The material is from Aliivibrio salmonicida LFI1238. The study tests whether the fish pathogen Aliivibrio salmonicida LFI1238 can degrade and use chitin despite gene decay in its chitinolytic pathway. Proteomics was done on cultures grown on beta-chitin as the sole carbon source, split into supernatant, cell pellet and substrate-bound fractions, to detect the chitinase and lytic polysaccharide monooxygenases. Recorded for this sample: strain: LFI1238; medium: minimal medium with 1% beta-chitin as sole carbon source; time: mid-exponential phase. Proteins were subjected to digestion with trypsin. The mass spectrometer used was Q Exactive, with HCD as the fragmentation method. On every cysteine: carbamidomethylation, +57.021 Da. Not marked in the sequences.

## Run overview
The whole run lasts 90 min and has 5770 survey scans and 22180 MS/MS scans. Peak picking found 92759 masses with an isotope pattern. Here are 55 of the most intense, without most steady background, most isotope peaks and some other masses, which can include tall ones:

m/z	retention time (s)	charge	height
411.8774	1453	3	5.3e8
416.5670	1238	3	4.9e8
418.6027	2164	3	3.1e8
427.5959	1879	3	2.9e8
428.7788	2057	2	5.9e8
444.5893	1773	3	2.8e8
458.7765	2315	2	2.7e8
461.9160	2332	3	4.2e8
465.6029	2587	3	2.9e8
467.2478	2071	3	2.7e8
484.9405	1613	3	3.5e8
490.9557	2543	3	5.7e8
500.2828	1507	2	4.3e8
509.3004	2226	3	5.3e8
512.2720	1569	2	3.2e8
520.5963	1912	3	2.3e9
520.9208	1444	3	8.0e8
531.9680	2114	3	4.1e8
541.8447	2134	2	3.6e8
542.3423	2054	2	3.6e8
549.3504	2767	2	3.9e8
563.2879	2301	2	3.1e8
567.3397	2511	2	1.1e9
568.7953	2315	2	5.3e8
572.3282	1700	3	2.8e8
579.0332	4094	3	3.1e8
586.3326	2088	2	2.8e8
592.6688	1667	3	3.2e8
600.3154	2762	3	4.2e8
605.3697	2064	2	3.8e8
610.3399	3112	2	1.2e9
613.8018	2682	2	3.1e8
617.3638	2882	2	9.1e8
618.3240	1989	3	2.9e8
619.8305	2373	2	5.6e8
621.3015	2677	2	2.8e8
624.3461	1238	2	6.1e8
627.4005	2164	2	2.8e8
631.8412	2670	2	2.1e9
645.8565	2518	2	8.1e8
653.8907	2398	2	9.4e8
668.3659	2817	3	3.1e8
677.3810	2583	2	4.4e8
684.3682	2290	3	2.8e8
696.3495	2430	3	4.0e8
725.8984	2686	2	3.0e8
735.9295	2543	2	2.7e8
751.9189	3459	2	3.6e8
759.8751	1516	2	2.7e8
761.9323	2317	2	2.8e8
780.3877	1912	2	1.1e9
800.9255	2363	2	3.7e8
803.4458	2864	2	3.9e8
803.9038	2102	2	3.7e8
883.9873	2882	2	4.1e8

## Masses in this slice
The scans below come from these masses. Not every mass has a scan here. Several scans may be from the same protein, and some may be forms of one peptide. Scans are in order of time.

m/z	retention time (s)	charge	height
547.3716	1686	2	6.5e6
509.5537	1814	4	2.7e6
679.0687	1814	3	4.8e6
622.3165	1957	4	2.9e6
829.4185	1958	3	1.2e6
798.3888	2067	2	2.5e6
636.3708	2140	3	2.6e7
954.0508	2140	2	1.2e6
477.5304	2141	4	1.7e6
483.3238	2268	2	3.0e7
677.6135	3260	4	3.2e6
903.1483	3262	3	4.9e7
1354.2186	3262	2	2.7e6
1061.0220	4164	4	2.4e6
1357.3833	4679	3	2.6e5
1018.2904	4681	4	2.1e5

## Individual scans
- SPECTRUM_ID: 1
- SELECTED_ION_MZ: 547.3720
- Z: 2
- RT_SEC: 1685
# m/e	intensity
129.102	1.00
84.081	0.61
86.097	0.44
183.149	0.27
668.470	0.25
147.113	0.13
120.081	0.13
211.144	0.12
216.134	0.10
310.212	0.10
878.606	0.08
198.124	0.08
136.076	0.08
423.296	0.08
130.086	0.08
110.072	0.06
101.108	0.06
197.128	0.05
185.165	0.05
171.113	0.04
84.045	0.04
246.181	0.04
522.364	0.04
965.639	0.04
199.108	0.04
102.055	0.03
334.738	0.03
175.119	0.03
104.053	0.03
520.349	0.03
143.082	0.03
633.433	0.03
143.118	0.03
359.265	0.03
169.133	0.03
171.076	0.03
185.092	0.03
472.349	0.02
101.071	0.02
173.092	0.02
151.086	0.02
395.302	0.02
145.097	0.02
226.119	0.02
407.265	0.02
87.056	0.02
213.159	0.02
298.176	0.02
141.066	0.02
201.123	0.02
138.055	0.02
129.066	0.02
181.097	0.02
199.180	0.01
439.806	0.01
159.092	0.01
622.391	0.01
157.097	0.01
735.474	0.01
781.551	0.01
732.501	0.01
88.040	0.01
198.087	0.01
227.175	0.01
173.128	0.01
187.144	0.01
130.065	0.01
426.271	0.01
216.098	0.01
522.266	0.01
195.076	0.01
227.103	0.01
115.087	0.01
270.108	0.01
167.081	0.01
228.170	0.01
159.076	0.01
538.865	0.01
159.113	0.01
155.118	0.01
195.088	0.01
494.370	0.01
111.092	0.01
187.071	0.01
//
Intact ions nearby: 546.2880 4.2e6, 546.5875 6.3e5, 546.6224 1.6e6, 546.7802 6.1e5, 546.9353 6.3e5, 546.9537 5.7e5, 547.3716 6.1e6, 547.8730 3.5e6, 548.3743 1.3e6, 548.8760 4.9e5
Fragment ions: 147.113: y1 +K, 246.181: y2 +V, 359.265: y3 +L, 472.349: y4 +L, 668.470: y6 +PV, 334.738: y6 2+, 781.551: y7 +I, 878.606: y8 +P, 439.806: y8 2+, 965.639: y9 +S, 216.134: b2 +KS, 426.271: b4 +PI, 622.391: b6 +PV, 735.474: b7 +L, 129.102: y1-H2O, 130.086: y1-NH3, 228.170: y2-H2O, 198.124: b2-H2O, 199.108: b2-NH3, 101.108: a1, 298.176: internal-SPI, 310.212: internal-IPV, 407.265: internal-PIPV, 423.296: internal-IPVL, 520.349: internal-PIPVL, 522.364: internal-PVLLV, 633.433: internal-PIPVLL, 84.081: imm(K-NH3), 86.097: imm(L/I)
Best match: KSPIPVLLVK
Estimated confidence: very strong
Lower-ranked matches: nothing close
Source protein: Universal stress protein E (uspE, B6ELT9)

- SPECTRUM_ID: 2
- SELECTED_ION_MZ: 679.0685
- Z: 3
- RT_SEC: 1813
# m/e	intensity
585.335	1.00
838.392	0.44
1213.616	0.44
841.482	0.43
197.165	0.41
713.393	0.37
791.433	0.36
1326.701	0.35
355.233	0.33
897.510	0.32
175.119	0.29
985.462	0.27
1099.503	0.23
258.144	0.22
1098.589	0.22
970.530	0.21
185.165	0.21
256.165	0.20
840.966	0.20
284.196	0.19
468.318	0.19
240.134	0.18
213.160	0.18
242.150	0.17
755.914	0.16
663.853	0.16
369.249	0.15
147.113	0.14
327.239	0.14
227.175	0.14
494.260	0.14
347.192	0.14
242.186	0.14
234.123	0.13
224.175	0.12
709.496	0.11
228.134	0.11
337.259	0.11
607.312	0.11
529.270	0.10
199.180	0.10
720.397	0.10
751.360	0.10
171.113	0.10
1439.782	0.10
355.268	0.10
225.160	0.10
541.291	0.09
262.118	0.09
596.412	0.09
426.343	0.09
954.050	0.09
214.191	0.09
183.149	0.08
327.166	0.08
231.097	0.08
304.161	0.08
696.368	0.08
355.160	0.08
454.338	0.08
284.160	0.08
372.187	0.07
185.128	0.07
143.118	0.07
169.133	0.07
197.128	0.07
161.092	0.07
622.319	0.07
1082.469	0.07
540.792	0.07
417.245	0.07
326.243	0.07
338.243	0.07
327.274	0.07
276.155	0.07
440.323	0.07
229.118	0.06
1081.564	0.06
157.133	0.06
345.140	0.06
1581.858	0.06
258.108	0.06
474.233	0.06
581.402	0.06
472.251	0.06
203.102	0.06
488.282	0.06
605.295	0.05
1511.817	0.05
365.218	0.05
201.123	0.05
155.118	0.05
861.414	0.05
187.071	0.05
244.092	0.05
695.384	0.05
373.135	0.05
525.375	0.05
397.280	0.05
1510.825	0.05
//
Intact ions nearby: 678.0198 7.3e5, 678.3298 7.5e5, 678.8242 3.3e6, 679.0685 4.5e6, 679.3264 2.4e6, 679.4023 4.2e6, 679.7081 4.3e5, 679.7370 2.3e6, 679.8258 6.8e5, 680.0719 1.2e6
Fragment ions: 175.119: y1 +R, 304.161: y2 +E, 417.245: y3 +L, 488.282: y4 +A, 585.335: y5 +P, 713.393: y6 +Q, 841.482: y7 +K, 970.530: y8 +E, 1098.589: y9 +Q, 1213.616: y10 +D, 607.312: y10 2+, 1326.701: y11 +I, 663.853: y11 2+, 1439.782: y12 +I, 720.397: y12 2+, 1510.825: y13 +A, 755.914: y13 2+, 1581.858: y14 +A, 791.433: y14 2+, 840.966: y15 2+ +V, 897.510: y16 2+ +L, 954.050: y17 2+ +I, 242.186: b2 +KI, 355.268: b3 +L, 454.338: b4 +V, 525.375: b5 +A, 596.412: b6 +A, 709.496: b7 +I, 695.384: y6-H2O, 696.368: y6-NH3, 1081.564: y9-NH3, 540.792: y9-H2O 2+, 224.175: b2-H2O, 225.160: b2-NH3, 337.259: b3-H2O, 338.243: b3-NH3, 169.133: b3-H2O 2+, 214.191: a2, 327.274: a3, 426.343: a4, 143.118: internal-VA-CO, 157.133: internal-AI-CO, 171.113: internal-VA, 185.128: internal-AI, 185.165: internal-LV-CO, 199.180: internal-IL-CO, 201.123: internal-ID-CO, 213.160: internal-LV, 227.175: internal-IL, 229.118: internal-ID, 242.150: internal-VAA, 244.092: internal-DQ, 256.165: internal-AAI, 258.108: internal-QE, 284.196: internal-LVA, 326.243: internal-ILV, 355.233: internal-LVAA, 369.249: internal-AAII, 373.135: internal-DQE, 397.280: internal-ILVA, 1511.817: y13 isotope
Best match: KILVAAIIDQEKQPALER
Estimated confidence: very strong
Lower-ranked matches: nothing close
Source protein: Universal stress protein E (uspE, B6ELT9)
Likely interfering peptide: SGINFSEQFAEK (2+), giving 147.113: y1, 258.144: b3, 276.155: y2, 347.192: y3, 372.187: b4, 494.260: y4, 622.319: y5, 751.360: y6, 838.392: y7, 985.462: y8, 1099.503: y9

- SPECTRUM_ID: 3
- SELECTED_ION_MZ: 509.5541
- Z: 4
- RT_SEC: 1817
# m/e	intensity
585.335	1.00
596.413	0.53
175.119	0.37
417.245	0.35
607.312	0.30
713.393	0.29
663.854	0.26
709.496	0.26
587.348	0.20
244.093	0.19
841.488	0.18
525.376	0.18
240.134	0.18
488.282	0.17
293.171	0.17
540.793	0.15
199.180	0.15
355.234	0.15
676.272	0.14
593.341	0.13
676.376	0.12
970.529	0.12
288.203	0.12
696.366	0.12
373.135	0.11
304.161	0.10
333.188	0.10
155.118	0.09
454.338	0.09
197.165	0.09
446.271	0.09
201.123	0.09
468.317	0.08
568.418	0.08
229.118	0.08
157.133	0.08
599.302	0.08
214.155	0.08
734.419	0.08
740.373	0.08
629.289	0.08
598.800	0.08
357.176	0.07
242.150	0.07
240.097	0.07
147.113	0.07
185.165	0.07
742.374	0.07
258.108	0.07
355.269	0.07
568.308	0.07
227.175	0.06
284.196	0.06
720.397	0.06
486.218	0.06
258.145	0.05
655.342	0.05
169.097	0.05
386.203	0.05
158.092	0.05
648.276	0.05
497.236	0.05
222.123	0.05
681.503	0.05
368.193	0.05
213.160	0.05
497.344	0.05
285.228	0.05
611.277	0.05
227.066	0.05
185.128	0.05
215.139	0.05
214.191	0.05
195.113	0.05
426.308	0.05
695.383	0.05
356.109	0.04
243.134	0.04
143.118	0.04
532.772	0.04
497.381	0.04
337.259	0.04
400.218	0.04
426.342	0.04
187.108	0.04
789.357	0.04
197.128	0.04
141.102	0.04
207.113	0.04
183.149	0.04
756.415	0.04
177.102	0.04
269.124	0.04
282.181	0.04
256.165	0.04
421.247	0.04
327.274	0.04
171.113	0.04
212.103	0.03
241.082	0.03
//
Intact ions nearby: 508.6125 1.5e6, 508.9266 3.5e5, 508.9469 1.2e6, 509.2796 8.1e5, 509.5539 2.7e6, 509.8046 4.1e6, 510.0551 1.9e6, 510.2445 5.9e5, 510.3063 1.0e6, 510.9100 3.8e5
Same neutral mass as scan 2, at another charge and at about the same time. The peaks in common include scan 2's y4, y5, y6, y7, y8, y10 2+, y11 2+ and y12 2+.
Fragment ions: 175.119: y1 +R, 304.161: y2 +E, 417.245: y3 +L, 488.282: y4 +A, 585.335: y5 +P, 293.171: y5 2+, 713.393: y6 +Q, 841.488: y7 +K, 421.247: y7 2+, 970.529: y8 +E, 607.312: y10 2+ +DQ, 663.854: y11 2+ +I, 720.397: y12 2+ +I, 355.269: b3 +KIL, 454.338: b4 +V, 525.376: b5 +A, 596.413: b6 +A, 709.496: b7 +I, 158.092: y1-NH3, 400.218: y3-NH3, 568.308: y5-NH3, 695.383: y6-H2O, 696.366: y6-NH3, 540.793: y9-H2O 2+, 598.800: y10-NH3 2+, 655.342: y11-NH3 2+, 337.259: b3-H2O, 214.191: a2, 327.274: a3, 426.342: a4, 497.381: a5, 568.418: a6, 681.503: a7, 141.102: internal-PA-CO, 143.118: internal-VA-CO, 157.133: internal-AI-CO, 169.097: internal-PA, 171.113: internal-VA, 185.128: internal-AI, 185.165: internal-LV-CO, 199.180: internal-IL-CO, 201.123: internal-ID-CO, 213.160: internal-LV, 215.139: internal-LE-CO, 227.175: internal-IL, 229.118: internal-ID, 240.097: internal-QE-H2O, 240.134: internal-EK-H2O, 242.150: internal-VAA, 243.134: internal-LE, 244.093: internal-DQ, 256.165: internal-AAI, 258.108: internal-QE, 258.145: internal-EK, 282.181: internal-PAL, 284.196: internal-LVA, 355.234: internal-LVAA, 357.176: internal-IDQ, 368.193: internal-QEK-H2O, 373.135: internal-DQE, 386.203: internal-QEK, 486.218: internal-IDQE, 599.302: y10-NH3 2+ isotope
Best match: KILVAAIIDQEKQPALER
Estimated confidence: very strong
Lower-ranked matches: nothing close
Source protein: Universal stress protein E (uspE, B6ELT9)

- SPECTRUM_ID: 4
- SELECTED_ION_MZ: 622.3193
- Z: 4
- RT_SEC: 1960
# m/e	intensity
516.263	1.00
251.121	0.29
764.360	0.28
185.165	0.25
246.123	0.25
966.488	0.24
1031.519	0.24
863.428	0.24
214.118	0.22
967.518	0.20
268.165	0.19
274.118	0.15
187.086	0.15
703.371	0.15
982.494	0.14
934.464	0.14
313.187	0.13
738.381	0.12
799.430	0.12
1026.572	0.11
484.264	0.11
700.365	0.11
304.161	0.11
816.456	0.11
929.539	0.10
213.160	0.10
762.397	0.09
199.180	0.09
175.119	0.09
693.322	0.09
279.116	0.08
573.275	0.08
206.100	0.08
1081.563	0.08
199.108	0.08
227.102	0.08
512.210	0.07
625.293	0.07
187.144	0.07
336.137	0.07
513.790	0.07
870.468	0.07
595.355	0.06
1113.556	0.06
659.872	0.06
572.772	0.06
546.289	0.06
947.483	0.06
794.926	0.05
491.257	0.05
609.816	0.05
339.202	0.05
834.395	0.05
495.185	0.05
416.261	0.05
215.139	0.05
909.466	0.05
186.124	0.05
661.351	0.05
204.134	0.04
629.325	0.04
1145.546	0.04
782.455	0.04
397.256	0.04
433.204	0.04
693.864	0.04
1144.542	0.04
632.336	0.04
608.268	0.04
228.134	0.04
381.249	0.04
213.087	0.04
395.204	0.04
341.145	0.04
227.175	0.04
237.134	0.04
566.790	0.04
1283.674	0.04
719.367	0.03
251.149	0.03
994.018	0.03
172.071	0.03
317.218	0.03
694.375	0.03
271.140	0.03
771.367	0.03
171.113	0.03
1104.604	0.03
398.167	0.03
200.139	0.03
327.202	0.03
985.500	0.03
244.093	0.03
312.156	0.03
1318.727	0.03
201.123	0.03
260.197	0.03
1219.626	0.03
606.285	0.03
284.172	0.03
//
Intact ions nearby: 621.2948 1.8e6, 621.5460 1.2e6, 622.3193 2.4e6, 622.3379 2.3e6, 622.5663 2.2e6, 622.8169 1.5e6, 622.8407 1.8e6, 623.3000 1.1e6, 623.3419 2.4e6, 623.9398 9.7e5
Fragment ions: 260.197: y2 +IK, 397.256: y3 +H, 595.355: y5 +PT, 237.134: y6 3+ +N, 982.494: y9 +GSE, 1081.563: y10 +V, 609.816: y11 2+ +H, 738.381: y14 2+ +ASV, 794.926: y15 2+ +L, 994.018: y19 2+, 274.118: b2 +SW, 693.864: y13-H2O 2+, 985.500: y19-NH3 2+, 246.123: a2
Best match: SWPENGNILASVHVGSENPTHIK
Estimated confidence: strong
Lower-ranked matches: nothing close
Source protein: Universal stress protein E (uspE, B6ELT9)
Likely interfering peptide: VLPAVAM[+15.9949]LEER (2+), giving 175.119: y1, 213.160: b2, 304.161: y2, 381.249: b4, 433.204: y3, 546.289: y4, 693.322: y5, 764.360: y6, 863.428: y7, 934.464: y8, 1031.519: y9

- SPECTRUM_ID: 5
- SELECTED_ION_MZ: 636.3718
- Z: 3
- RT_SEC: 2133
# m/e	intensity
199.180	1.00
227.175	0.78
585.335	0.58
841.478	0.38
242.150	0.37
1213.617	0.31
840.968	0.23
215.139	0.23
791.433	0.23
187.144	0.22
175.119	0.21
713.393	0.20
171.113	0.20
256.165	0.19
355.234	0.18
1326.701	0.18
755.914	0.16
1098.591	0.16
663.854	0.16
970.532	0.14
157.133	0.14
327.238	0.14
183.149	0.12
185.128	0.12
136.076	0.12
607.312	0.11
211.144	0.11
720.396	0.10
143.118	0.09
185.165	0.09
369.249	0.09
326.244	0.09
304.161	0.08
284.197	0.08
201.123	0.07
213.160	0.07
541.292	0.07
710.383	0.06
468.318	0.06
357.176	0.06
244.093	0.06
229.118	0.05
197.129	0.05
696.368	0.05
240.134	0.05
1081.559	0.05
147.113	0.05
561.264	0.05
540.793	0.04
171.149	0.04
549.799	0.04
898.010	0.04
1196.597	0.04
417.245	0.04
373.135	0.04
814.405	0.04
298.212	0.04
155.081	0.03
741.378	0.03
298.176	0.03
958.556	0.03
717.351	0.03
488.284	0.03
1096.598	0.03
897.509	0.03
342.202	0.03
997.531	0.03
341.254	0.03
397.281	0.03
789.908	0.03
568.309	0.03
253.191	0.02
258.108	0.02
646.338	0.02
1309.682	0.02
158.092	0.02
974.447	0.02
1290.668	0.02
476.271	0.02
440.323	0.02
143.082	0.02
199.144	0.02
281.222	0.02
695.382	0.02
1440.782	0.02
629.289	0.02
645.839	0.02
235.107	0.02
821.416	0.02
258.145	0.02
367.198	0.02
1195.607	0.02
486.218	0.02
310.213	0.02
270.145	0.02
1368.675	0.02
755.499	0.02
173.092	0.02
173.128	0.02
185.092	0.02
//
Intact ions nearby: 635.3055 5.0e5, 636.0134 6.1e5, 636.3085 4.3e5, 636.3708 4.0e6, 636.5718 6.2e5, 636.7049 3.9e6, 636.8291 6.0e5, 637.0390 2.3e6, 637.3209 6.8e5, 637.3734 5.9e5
Relative to scan 2, the neutral mass is about 128.09 Da lighter. Recurring here: scan 2's y10 2+, y11, y11 2+, y12 2+, y13 2+, y14 2+, y15 2+ and y16 2+. Moved by the same mass: that scan's b3 to 227.175 (b2 here), b4 to 326.244 (b3 here), b5 to 397.281 (b4 here), b6 to 468.318 (b5 here).
Fragment ions: 175.119: y1 +R, 304.161: y2 +E, 417.245: y3 +L, 488.284: y4 +A, 585.335: y5 +P, 713.393: y6 +Q, 970.532: y8 +EK, 1098.591: y9 +Q, 549.799: y9 2+, 1213.617: y10 +D, 607.312: y10 2+, 1326.701: y11 +I, 663.854: y11 2+, 720.396: y12 2+ +I, 755.914: y13 2+ +A, 791.433: y14 2+ +A, 840.968: y15 2+ +V, 897.509: y16 2+ +L, 227.175: b2 +IL, 326.244: b3 +V, 397.281: b4 +A, 468.318: b5 +A, 158.092: y1-NH3, 568.309: y5-NH3, 695.382: y6-H2O, 696.368: y6-NH3, 1081.559: y9-NH3, 540.793: y9-H2O 2+, 1195.607: y10-H2O, 1196.597: y10-NH3, 1309.682: y11-NH3, 199.180: a2, 440.323: a5, 143.082: internal-AA, 143.118: internal-VA-CO, 157.133: internal-AI-CO, 171.113: internal-VA, 185.128: internal-AI, 185.165: internal-LV-CO, 201.123: internal-ID-CO, 213.160: internal-LV, 229.118: internal-ID, 240.134: internal-EK-H2O, 242.150: internal-VAA, 244.093: internal-DQ, 256.165: internal-AAI, 258.108: internal-QE, 258.145: internal-EK, 284.197: internal-LVA, 298.212: internal-AII, 342.202: internal-IID, 355.234: internal-LVAA, 357.176: internal-IDQ, 369.249: internal-AAII, 373.135: internal-DQE, 486.218: internal-IDQE, 898.010: y16 2+ isotope
Best match: ILVAAIIDQEKQPALER
Estimated confidence: very strong
Lower-ranked matches: nothing close
Source protein: Universal stress protein E (uspE, B6ELT9)

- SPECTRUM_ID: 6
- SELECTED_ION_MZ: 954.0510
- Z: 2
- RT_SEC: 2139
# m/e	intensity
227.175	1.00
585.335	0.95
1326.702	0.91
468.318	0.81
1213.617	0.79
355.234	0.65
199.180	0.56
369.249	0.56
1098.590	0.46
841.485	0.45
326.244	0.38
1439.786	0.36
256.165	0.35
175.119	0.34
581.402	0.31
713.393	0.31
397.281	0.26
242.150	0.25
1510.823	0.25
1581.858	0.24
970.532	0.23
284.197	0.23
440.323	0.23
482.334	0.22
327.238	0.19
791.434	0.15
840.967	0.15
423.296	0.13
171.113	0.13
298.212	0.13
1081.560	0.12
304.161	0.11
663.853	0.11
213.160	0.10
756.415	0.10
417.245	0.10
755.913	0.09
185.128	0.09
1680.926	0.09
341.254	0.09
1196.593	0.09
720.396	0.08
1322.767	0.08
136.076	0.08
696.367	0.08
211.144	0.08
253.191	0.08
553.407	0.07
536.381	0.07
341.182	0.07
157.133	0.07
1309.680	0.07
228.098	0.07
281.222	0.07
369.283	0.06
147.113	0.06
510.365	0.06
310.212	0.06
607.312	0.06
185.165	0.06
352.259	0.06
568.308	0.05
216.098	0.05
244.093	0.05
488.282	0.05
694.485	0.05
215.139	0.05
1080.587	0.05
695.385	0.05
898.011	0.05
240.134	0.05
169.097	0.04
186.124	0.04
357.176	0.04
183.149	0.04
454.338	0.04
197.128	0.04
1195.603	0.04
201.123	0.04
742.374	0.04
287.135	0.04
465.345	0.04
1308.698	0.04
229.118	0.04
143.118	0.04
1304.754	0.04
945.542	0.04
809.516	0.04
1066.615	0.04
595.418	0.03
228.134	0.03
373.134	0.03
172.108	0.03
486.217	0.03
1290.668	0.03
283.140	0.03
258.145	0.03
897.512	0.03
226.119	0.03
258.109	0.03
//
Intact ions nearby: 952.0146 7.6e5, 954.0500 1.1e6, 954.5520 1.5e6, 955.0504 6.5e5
Same neutral mass as scan 5, at another charge and at about the same time. The peaks in common include that scan's y10 2+, y11, y11 2+, y12 2+, y13 2+, y14 2+, y15 2+ and y16 2+.
Fragment ions: 175.119: y1 +R, 304.161: y2 +E, 417.245: y3 +L, 488.282: y4 +A, 585.335: y5 +P, 713.393: y6 +Q, 841.485: y7 +K, 970.532: y8 +E, 1098.590: y9 +Q, 1213.617: y10 +D, 607.312: y10 2+, 1326.702: y11 +I, 663.853: y11 2+, 1439.786: y12 +I, 720.396: y12 2+, 1510.823: y13 +A, 755.913: y13 2+, 1581.858: y14 +A, 791.434: y14 2+, 1680.926: y15 +V, 840.967: y15 2+, 897.512: y16 2+ +L, 227.175: b2 +IL, 326.244: b3 +V, 397.281: b4 +A, 468.318: b5 +A, 581.402: b6 +I, 694.485: b7 +I, 809.516: b8 +D, 1066.615: b10 +QE, 1322.767: b12 +KQ, 287.135: y2-NH3, 568.308: y5-NH3, 695.385: y6-H2O, 696.367: y6-NH3, 1080.587: y9-H2O, 1081.560: y9-NH3, 1195.603: y10-H2O, 1196.593: y10-NH3, 1308.698: y11-H2O, 1309.680: y11-NH3, 1304.754: b12-H2O, 199.180: a2, 369.283: a4, 440.323: a5, 553.407: a6, 945.542: p-NH3 2+, 143.118: internal-VA-CO, 157.133: internal-AI-CO, 169.097: internal-PA, 171.113: internal-VA, 185.128: internal-AI, 185.165: internal-LV-CO, 201.123: internal-ID-CO, 213.160: internal-LV, 216.098: internal-DQ-CO, 226.119: internal-QP, 229.118: internal-ID, 240.134: internal-EK-H2O, 242.150: internal-VAA, 244.093: internal-DQ, 256.165: internal-AAI, 258.109: internal-QE, 258.145: internal-EK, 284.197: internal-LVA, 298.212: internal-AII, 355.234: internal-LVAA, 357.176: internal-IDQ, 369.249: internal-AAII, 373.134: internal-DQE, 486.217: internal-IDQE, 756.415: y13 2+ isotope, 898.011: y16 2+ isotope
Best match: ILVAAIIDQEKQPALER
Estimated confidence: very strong
Lower-ranked matches: nothing close
Source protein: Universal stress protein E (uspE, B6ELT9)

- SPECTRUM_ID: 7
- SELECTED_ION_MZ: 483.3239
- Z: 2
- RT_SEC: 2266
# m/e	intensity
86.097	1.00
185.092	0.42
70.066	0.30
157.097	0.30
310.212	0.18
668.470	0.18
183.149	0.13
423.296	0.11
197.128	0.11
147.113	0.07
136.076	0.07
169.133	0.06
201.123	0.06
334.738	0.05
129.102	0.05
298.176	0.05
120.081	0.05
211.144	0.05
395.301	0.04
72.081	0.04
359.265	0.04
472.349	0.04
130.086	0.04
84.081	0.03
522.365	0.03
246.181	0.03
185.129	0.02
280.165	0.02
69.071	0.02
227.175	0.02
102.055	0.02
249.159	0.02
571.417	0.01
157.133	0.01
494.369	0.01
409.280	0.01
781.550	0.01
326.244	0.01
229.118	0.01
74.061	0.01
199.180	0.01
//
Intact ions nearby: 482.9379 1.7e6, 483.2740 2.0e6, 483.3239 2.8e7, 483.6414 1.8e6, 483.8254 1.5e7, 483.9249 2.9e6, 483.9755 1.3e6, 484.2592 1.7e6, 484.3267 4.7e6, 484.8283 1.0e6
Compared with scan 1, the neutral mass is about 128.10 Da lighter. Recurring here: that scan's y1, y2, y3, y4, y6, y6 2+ and y7. Moved by the same mass: scan 1's b4 to 298.176 (b3 here).
Fragment ions: 147.113: y1 +K, 246.181: y2 +V, 359.265: y3 +L, 472.349: y4 +L, 571.417: y5 +V, 668.470: y6 +P, 334.738: y6 2+, 781.550: y7 +I, 185.092: b2 +SP, 298.176: b3 +I, 129.102: y1-H2O, 130.086: y1-NH3, 280.165: b3-H2O, 157.097: a2, 169.133: internal-PV-CO, 183.149: internal-PI-CO, 197.128: internal-PV, 199.180: internal-LL-CO, 211.144: internal-PI, 227.175: internal-LL, 310.212: internal-IPV, 326.244: internal-VLL, 423.296: internal-IPVL, 522.365: internal-PVLLV, 70.066: imm(P), 72.081: imm(V), 84.081: imm(K-NH3), 86.097: imm(L/I)
Best match: SPIPVLLVK
Estimated confidence: very strong
Lower-ranked matches: nothing close
Source protein: Universal stress protein E (uspE, B6ELT9)

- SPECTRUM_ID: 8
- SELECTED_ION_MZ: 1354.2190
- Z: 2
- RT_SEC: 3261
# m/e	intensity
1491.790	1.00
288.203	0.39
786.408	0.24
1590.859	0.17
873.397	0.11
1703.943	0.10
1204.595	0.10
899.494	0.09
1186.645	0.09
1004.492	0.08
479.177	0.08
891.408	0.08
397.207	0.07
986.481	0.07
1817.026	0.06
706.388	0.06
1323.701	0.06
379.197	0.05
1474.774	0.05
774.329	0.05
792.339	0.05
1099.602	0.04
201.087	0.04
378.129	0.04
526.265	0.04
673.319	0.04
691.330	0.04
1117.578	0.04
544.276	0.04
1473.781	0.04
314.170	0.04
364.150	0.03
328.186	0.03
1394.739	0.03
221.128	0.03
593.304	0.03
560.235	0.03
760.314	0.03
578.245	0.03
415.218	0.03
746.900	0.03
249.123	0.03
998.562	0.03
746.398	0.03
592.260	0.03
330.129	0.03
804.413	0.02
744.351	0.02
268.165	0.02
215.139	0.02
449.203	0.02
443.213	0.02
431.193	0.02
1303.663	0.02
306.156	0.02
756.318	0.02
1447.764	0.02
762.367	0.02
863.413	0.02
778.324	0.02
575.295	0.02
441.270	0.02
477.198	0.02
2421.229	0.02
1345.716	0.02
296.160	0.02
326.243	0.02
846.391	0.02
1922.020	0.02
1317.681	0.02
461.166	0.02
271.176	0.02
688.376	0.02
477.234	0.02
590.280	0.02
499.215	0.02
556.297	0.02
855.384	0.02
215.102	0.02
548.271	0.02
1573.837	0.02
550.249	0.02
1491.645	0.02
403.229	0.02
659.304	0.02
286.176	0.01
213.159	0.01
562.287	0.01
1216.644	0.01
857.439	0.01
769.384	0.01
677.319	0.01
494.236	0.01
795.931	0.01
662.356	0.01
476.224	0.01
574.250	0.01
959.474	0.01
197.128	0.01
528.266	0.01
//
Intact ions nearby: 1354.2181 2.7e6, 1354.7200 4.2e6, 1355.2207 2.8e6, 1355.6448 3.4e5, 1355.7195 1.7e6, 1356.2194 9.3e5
Fragment ions: 288.203: y2 +IR, 403.229: y3 +D, 786.408: y7, 899.494: y8 +L, 998.562: y9 +V, 1099.602: y10 +T, 1186.645: y11 +S, 1323.701: y12 +H, 662.356: y12 2+, 1394.739: y13 +A, 1491.790: y14 +P, 746.398: y14 2+, 1590.859: y15 +V, 795.931: y15 2+, 1703.943: y16 +L, 1817.026: y17 +L, 201.087: b2 +EA, 314.170: b3 +L, 415.218: b4 +T, 562.287: b5 +F, 677.319: b6 +D, 792.339: b7 +D, 891.408: b8 +V, 1004.492: b9 +L, 1117.578: b10 +L, 1216.644: b11 +V, 1922.020: b18, 271.176: y2-NH3, 769.384: y7-NH3, 1473.781: y14-H2O, 1474.774: y14-NH3, 1573.837: y15-NH3, 296.160: b3-H2O, 397.207: b4-H2O, 544.276: b5-H2O, 659.304: b6-H2O, 774.329: b7-H2O, 873.397: b8-H2O, 986.481: b9-H2O, 286.176: a3, 863.413: a8, 197.128: internal-VP, 213.159: internal-VL, 215.102: internal-DV, 215.139: internal-LT, 221.128: internal-TF-CO, 249.123: internal-TF, 268.165: internal-VPA, 306.156: internal-PAH, 326.243: internal-VLL, 328.186: internal-DVL, 330.129: internal-DDV, 364.150: internal-TFD, 378.129: internal-FDD, 441.270: internal-DVLL, 443.213: internal-DDVL, 477.198: internal-FDDV, 477.234: internal-LTFD, 479.177: internal-TFDD, 494.236: internal-PAHST, 499.215: internal-PNTAD, 593.304: internal-PAHSTV, 746.900: y14 2+ isotope
Best match: EALTFDDVLLVPAHSTVLPNTADIR
Estimated confidence: very strong
Lower-ranked matches: nothing close
Source protein: Inosine-5'-monophosphate dehydrogenase (guaB, B6EGZ5)

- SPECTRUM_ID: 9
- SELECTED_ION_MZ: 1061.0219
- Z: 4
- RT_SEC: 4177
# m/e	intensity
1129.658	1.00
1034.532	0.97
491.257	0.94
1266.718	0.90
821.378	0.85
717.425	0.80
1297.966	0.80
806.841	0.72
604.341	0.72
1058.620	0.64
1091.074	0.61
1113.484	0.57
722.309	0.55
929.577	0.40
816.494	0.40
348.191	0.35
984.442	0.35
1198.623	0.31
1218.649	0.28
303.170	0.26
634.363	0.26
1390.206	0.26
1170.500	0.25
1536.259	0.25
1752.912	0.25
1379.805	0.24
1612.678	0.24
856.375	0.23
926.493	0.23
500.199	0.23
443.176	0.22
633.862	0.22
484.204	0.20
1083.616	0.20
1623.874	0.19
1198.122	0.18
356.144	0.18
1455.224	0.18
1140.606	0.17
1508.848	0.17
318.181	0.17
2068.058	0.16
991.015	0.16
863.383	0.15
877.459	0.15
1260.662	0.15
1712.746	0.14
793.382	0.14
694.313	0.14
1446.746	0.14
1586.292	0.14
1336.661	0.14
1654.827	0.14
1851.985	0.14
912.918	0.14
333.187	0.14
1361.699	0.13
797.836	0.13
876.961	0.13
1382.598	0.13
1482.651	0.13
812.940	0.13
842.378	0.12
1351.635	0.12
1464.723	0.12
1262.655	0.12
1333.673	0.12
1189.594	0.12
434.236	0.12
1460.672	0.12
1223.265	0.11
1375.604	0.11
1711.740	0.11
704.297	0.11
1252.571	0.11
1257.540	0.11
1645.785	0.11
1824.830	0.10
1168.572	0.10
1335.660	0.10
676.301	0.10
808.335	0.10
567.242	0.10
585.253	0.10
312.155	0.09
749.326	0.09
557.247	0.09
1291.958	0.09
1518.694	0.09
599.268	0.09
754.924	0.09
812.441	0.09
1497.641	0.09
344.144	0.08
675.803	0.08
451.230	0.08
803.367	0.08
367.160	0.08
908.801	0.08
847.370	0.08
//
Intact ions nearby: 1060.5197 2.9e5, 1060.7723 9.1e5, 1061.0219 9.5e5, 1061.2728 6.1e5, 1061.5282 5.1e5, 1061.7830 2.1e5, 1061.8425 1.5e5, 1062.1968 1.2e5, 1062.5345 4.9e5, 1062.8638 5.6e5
Fragment ions: 333.187: y3 +TGR, 434.236: y4 +T, 491.257: y5 +G, 604.341: y6 +L, 717.425: y7 +I, 816.494: y8 +V, 929.577: y9 +L, 1058.620: y10 +E, 1129.658: y11 +A, 1266.718: y12 +H, 633.862: y12 2+, 1379.805: y13 +L, 1508.848: y14 +E, 754.924: y14 2+, 1623.874: y15 +D, 812.441: y15 2+, 1752.912: y16 +E, 876.961: y16 2+, 1851.985: y17 +V, 926.493: y17 2+, 991.015: y18 2+ +E, 2068.058: y19 +S, 1034.532: y19 2+, 1091.074: y20 2+ +I, 1140.606: y21 2+ +V, 1198.122: y22 2+ +D, 1361.699: y25 2+ +PTE, 1390.206: y26 2+ +G, 1536.259: y28 2+ +YE, 1297.966: y35 3+, 1335.660: y36 3+ +I, 348.191: b3 +YAI, 1168.572: b10, 1460.672: b12 +YE, 344.144: internal-EDV, 356.144: internal-PEE, 443.176: internal-PTED, 451.230: internal-ELHA, 484.204: internal-PEEQ, 585.253: internal-PEEQT, 722.309: internal-PEEQTH, 634.363: y12 2+ isotope, 812.940: y15 2+ isotope, 877.459: y16 2+ isotope, 1198.623: y22 2+ isotope
Best match: YAIPEEQTHVYEGPTEDVISEVEDELHAELVILGTTGR as its M+2 isotope
Estimated confidence: very strong
Lower-ranked matches: nothing close
Source protein: Universal stress protein E (uspE, B6ELT9)

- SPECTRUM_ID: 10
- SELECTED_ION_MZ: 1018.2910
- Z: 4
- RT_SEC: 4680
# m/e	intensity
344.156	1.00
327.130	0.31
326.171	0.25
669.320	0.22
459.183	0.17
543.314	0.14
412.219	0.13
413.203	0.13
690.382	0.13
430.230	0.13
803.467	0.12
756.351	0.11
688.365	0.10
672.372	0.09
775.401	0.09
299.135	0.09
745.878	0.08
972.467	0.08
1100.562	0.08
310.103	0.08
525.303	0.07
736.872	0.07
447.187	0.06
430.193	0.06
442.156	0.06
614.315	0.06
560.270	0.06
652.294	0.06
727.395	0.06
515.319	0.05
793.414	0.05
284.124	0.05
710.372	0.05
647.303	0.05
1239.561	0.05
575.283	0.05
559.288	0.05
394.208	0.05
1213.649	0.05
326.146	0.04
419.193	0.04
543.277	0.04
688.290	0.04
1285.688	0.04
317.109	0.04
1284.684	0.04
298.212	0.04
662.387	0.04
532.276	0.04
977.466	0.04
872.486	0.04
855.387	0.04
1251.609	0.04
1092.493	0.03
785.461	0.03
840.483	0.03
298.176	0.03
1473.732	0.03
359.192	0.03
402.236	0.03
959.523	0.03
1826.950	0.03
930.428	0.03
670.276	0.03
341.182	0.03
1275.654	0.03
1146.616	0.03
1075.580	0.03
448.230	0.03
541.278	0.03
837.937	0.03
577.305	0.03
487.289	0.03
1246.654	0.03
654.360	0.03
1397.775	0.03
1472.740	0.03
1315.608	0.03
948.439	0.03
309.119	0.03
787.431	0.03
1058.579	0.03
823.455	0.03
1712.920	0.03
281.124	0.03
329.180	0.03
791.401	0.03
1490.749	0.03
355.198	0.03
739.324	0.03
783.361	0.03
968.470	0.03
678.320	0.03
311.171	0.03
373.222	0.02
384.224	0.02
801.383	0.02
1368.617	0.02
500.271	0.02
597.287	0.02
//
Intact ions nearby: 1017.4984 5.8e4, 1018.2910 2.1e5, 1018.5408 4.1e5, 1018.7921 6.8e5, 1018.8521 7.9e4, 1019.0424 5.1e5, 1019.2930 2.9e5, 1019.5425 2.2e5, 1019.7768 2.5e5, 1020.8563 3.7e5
Fragment ions: 344.156: y3 +PNN, 459.183: y4 +D, 669.320: y6 +PL, 756.351: y7 +S, 1315.608: y12, 359.192: b4, 430.230: b5 +A, 543.314: b6 +I, 690.382: b7 +F, 803.467: b8 +I, 1075.580: b11 +GNT, 1146.616: b12 +A, 1275.654: b13 +E, 1490.749: b15 +NT, 326.146: y3-H2O, 327.130: y3-NH3, 442.156: y4-NH3, 652.294: y6-NH3, 739.324: y7-NH3, 341.182: b4-H2O, 412.219: b5-H2O, 525.303: b6-H2O, 672.372: b7-H2O, 785.461: b8-H2O, 1472.740: b15-H2O, 1473.732: b15-NH3, 402.236: a5, 515.319: a6, 662.387: a7, 284.124: internal-PEG, 298.176: internal-ISP, 298.212: internal-LAL, 311.171: internal-NTL-H2O, 317.109: internal-NSD, 326.171: internal-PLD, 329.180: internal-NTL, 355.198: internal-KPE, 413.203: internal-SPLD, 430.193: internal-LNSD, 447.187: internal-PEGY, 560.270: internal-PEGYI, 647.303: internal-PEGYIS
Best match: TGLSAIFIGNTAENTLALLNSDILALKPEGYISPLDPNN
Estimated confidence: strong
Lower-ranked matches: nothing close
Source protein: Universal stress protein E (uspE, B6ELT9)

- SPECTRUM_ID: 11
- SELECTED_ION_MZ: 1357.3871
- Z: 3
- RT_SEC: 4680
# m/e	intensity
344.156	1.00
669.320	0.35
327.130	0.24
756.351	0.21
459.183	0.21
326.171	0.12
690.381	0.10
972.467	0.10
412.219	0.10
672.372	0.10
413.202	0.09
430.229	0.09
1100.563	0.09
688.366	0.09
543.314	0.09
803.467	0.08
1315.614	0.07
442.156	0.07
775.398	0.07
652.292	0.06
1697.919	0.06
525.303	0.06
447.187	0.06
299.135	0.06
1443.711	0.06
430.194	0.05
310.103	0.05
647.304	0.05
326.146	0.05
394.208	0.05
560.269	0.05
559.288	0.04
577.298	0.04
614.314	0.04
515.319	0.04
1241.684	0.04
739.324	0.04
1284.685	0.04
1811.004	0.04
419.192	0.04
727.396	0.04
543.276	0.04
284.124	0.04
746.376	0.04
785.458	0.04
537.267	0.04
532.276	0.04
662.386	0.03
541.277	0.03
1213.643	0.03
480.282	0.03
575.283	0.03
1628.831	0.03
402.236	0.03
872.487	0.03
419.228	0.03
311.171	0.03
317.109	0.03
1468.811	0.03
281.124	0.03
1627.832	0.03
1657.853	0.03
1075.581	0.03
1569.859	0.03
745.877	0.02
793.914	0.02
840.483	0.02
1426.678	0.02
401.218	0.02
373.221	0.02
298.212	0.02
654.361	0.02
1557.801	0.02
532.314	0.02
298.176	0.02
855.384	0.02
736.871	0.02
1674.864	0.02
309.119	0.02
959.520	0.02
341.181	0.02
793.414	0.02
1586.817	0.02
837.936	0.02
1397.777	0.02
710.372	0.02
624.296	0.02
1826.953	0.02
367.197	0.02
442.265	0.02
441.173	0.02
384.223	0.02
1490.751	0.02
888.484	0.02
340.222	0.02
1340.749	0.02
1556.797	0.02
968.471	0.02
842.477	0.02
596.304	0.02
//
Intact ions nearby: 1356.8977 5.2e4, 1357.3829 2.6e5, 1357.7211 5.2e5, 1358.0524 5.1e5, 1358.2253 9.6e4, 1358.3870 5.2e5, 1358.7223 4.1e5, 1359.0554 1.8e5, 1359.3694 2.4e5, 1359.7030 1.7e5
Same neutral mass as scan 10, in a different charge state and at about the same time. Shared peaks include scan 10's b8, b11, b15, y3, y4, y6, y7 and y12.
Fragment ions: 344.156: y3 +PNN, 459.183: y4 +D, 669.320: y6 +PL, 756.351: y7 +S, 1315.614: y12, 1443.711: y13 +K, 1556.797: y14 +L, 1627.832: y15 +A, 430.229: b5, 543.314: b6 +I, 690.381: b7 +F, 803.467: b8 +I, 1075.581: b11 +GNT, 1490.751: b15, 1674.864: b17 +LA, 326.146: y3-H2O, 327.130: y3-NH3, 441.173: y4-H2O, 442.156: y4-NH3, 652.292: y6-NH3, 739.324: y7-NH3, 1426.678: y13-NH3, 341.181: b4-H2O, 412.219: b5-H2O, 525.303: b6-H2O, 672.372: b7-H2O, 785.458: b8-H2O, 842.477: b9-H2O, 1586.817: b16-NH3, 1657.853: b17-NH3, 402.236: a5, 515.319: a6, 662.386: a7, 284.124: internal-PEG, 298.176: internal-ISP, 298.212: internal-LAL, 317.109: internal-NSD, 326.171: internal-PLD, 413.202: internal-SPLD, 419.228: internal-SAIF, 430.194: internal-LNSD, 447.187: internal-PEGY, 537.267: internal-PLDPN, 560.269: internal-PEGYI, 647.304: internal-PEGYIS, 1557.801: y14 isotope, 1628.831: y15 isotope
Best match: TGLSAIFIGNTAENTLALLNSDILALKPEGYISPLDPNN
Estimated confidence: strong
Lower-ranked matches: nothing close
Source protein: Universal stress protein E (uspE, B6ELT9)

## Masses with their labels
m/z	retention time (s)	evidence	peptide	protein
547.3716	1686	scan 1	KSPIPVLLVK	uspE
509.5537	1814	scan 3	KILVAAIIDQEKQPALER	uspE
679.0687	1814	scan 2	KILVAAIIDQEKQPALER	uspE
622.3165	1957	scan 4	SWPENGNILASVHVGSENPTHIK	uspE
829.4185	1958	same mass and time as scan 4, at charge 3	SWPENGNILASVHVGSENPTHIK	uspE
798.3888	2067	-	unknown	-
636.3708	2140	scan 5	ILVAAIIDQEKQPALER	uspE
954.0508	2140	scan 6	ILVAAIIDQEKQPALER	uspE
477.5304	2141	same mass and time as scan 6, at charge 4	ILVAAIIDQEKQPALER	uspE
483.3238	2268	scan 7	SPIPVLLVK	uspE
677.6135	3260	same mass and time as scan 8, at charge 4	EALTFDDVLLVPAHSTVLPNTADIR	guaB
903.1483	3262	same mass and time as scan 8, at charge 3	EALTFDDVLLVPAHSTVLPNTADIR	guaB
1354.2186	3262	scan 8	EALTFDDVLLVPAHSTVLPNTADIR	guaB
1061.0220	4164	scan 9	YAIPEEQTHVYEGPTEDVISEVEDELHAELVILGTTGR as its M+2 isotope	uspE
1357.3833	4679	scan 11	TGLSAIFIGNTAENTLALLNSDILALKPEGYISPLDPNN	uspE
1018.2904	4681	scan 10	TGLSAIFIGNTAENTLALLNSDILALKPEGYISPLDPNN	uspE

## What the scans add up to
- Scans 1, 2, 3, 4, 5, 6, 7, 9, 10 and 11: 7 peptides of Universal stress protein E (uspE, B6ELT9). These scans cover residues 6-23, 140-149, 152-174 and 238-314 of its 314 residues.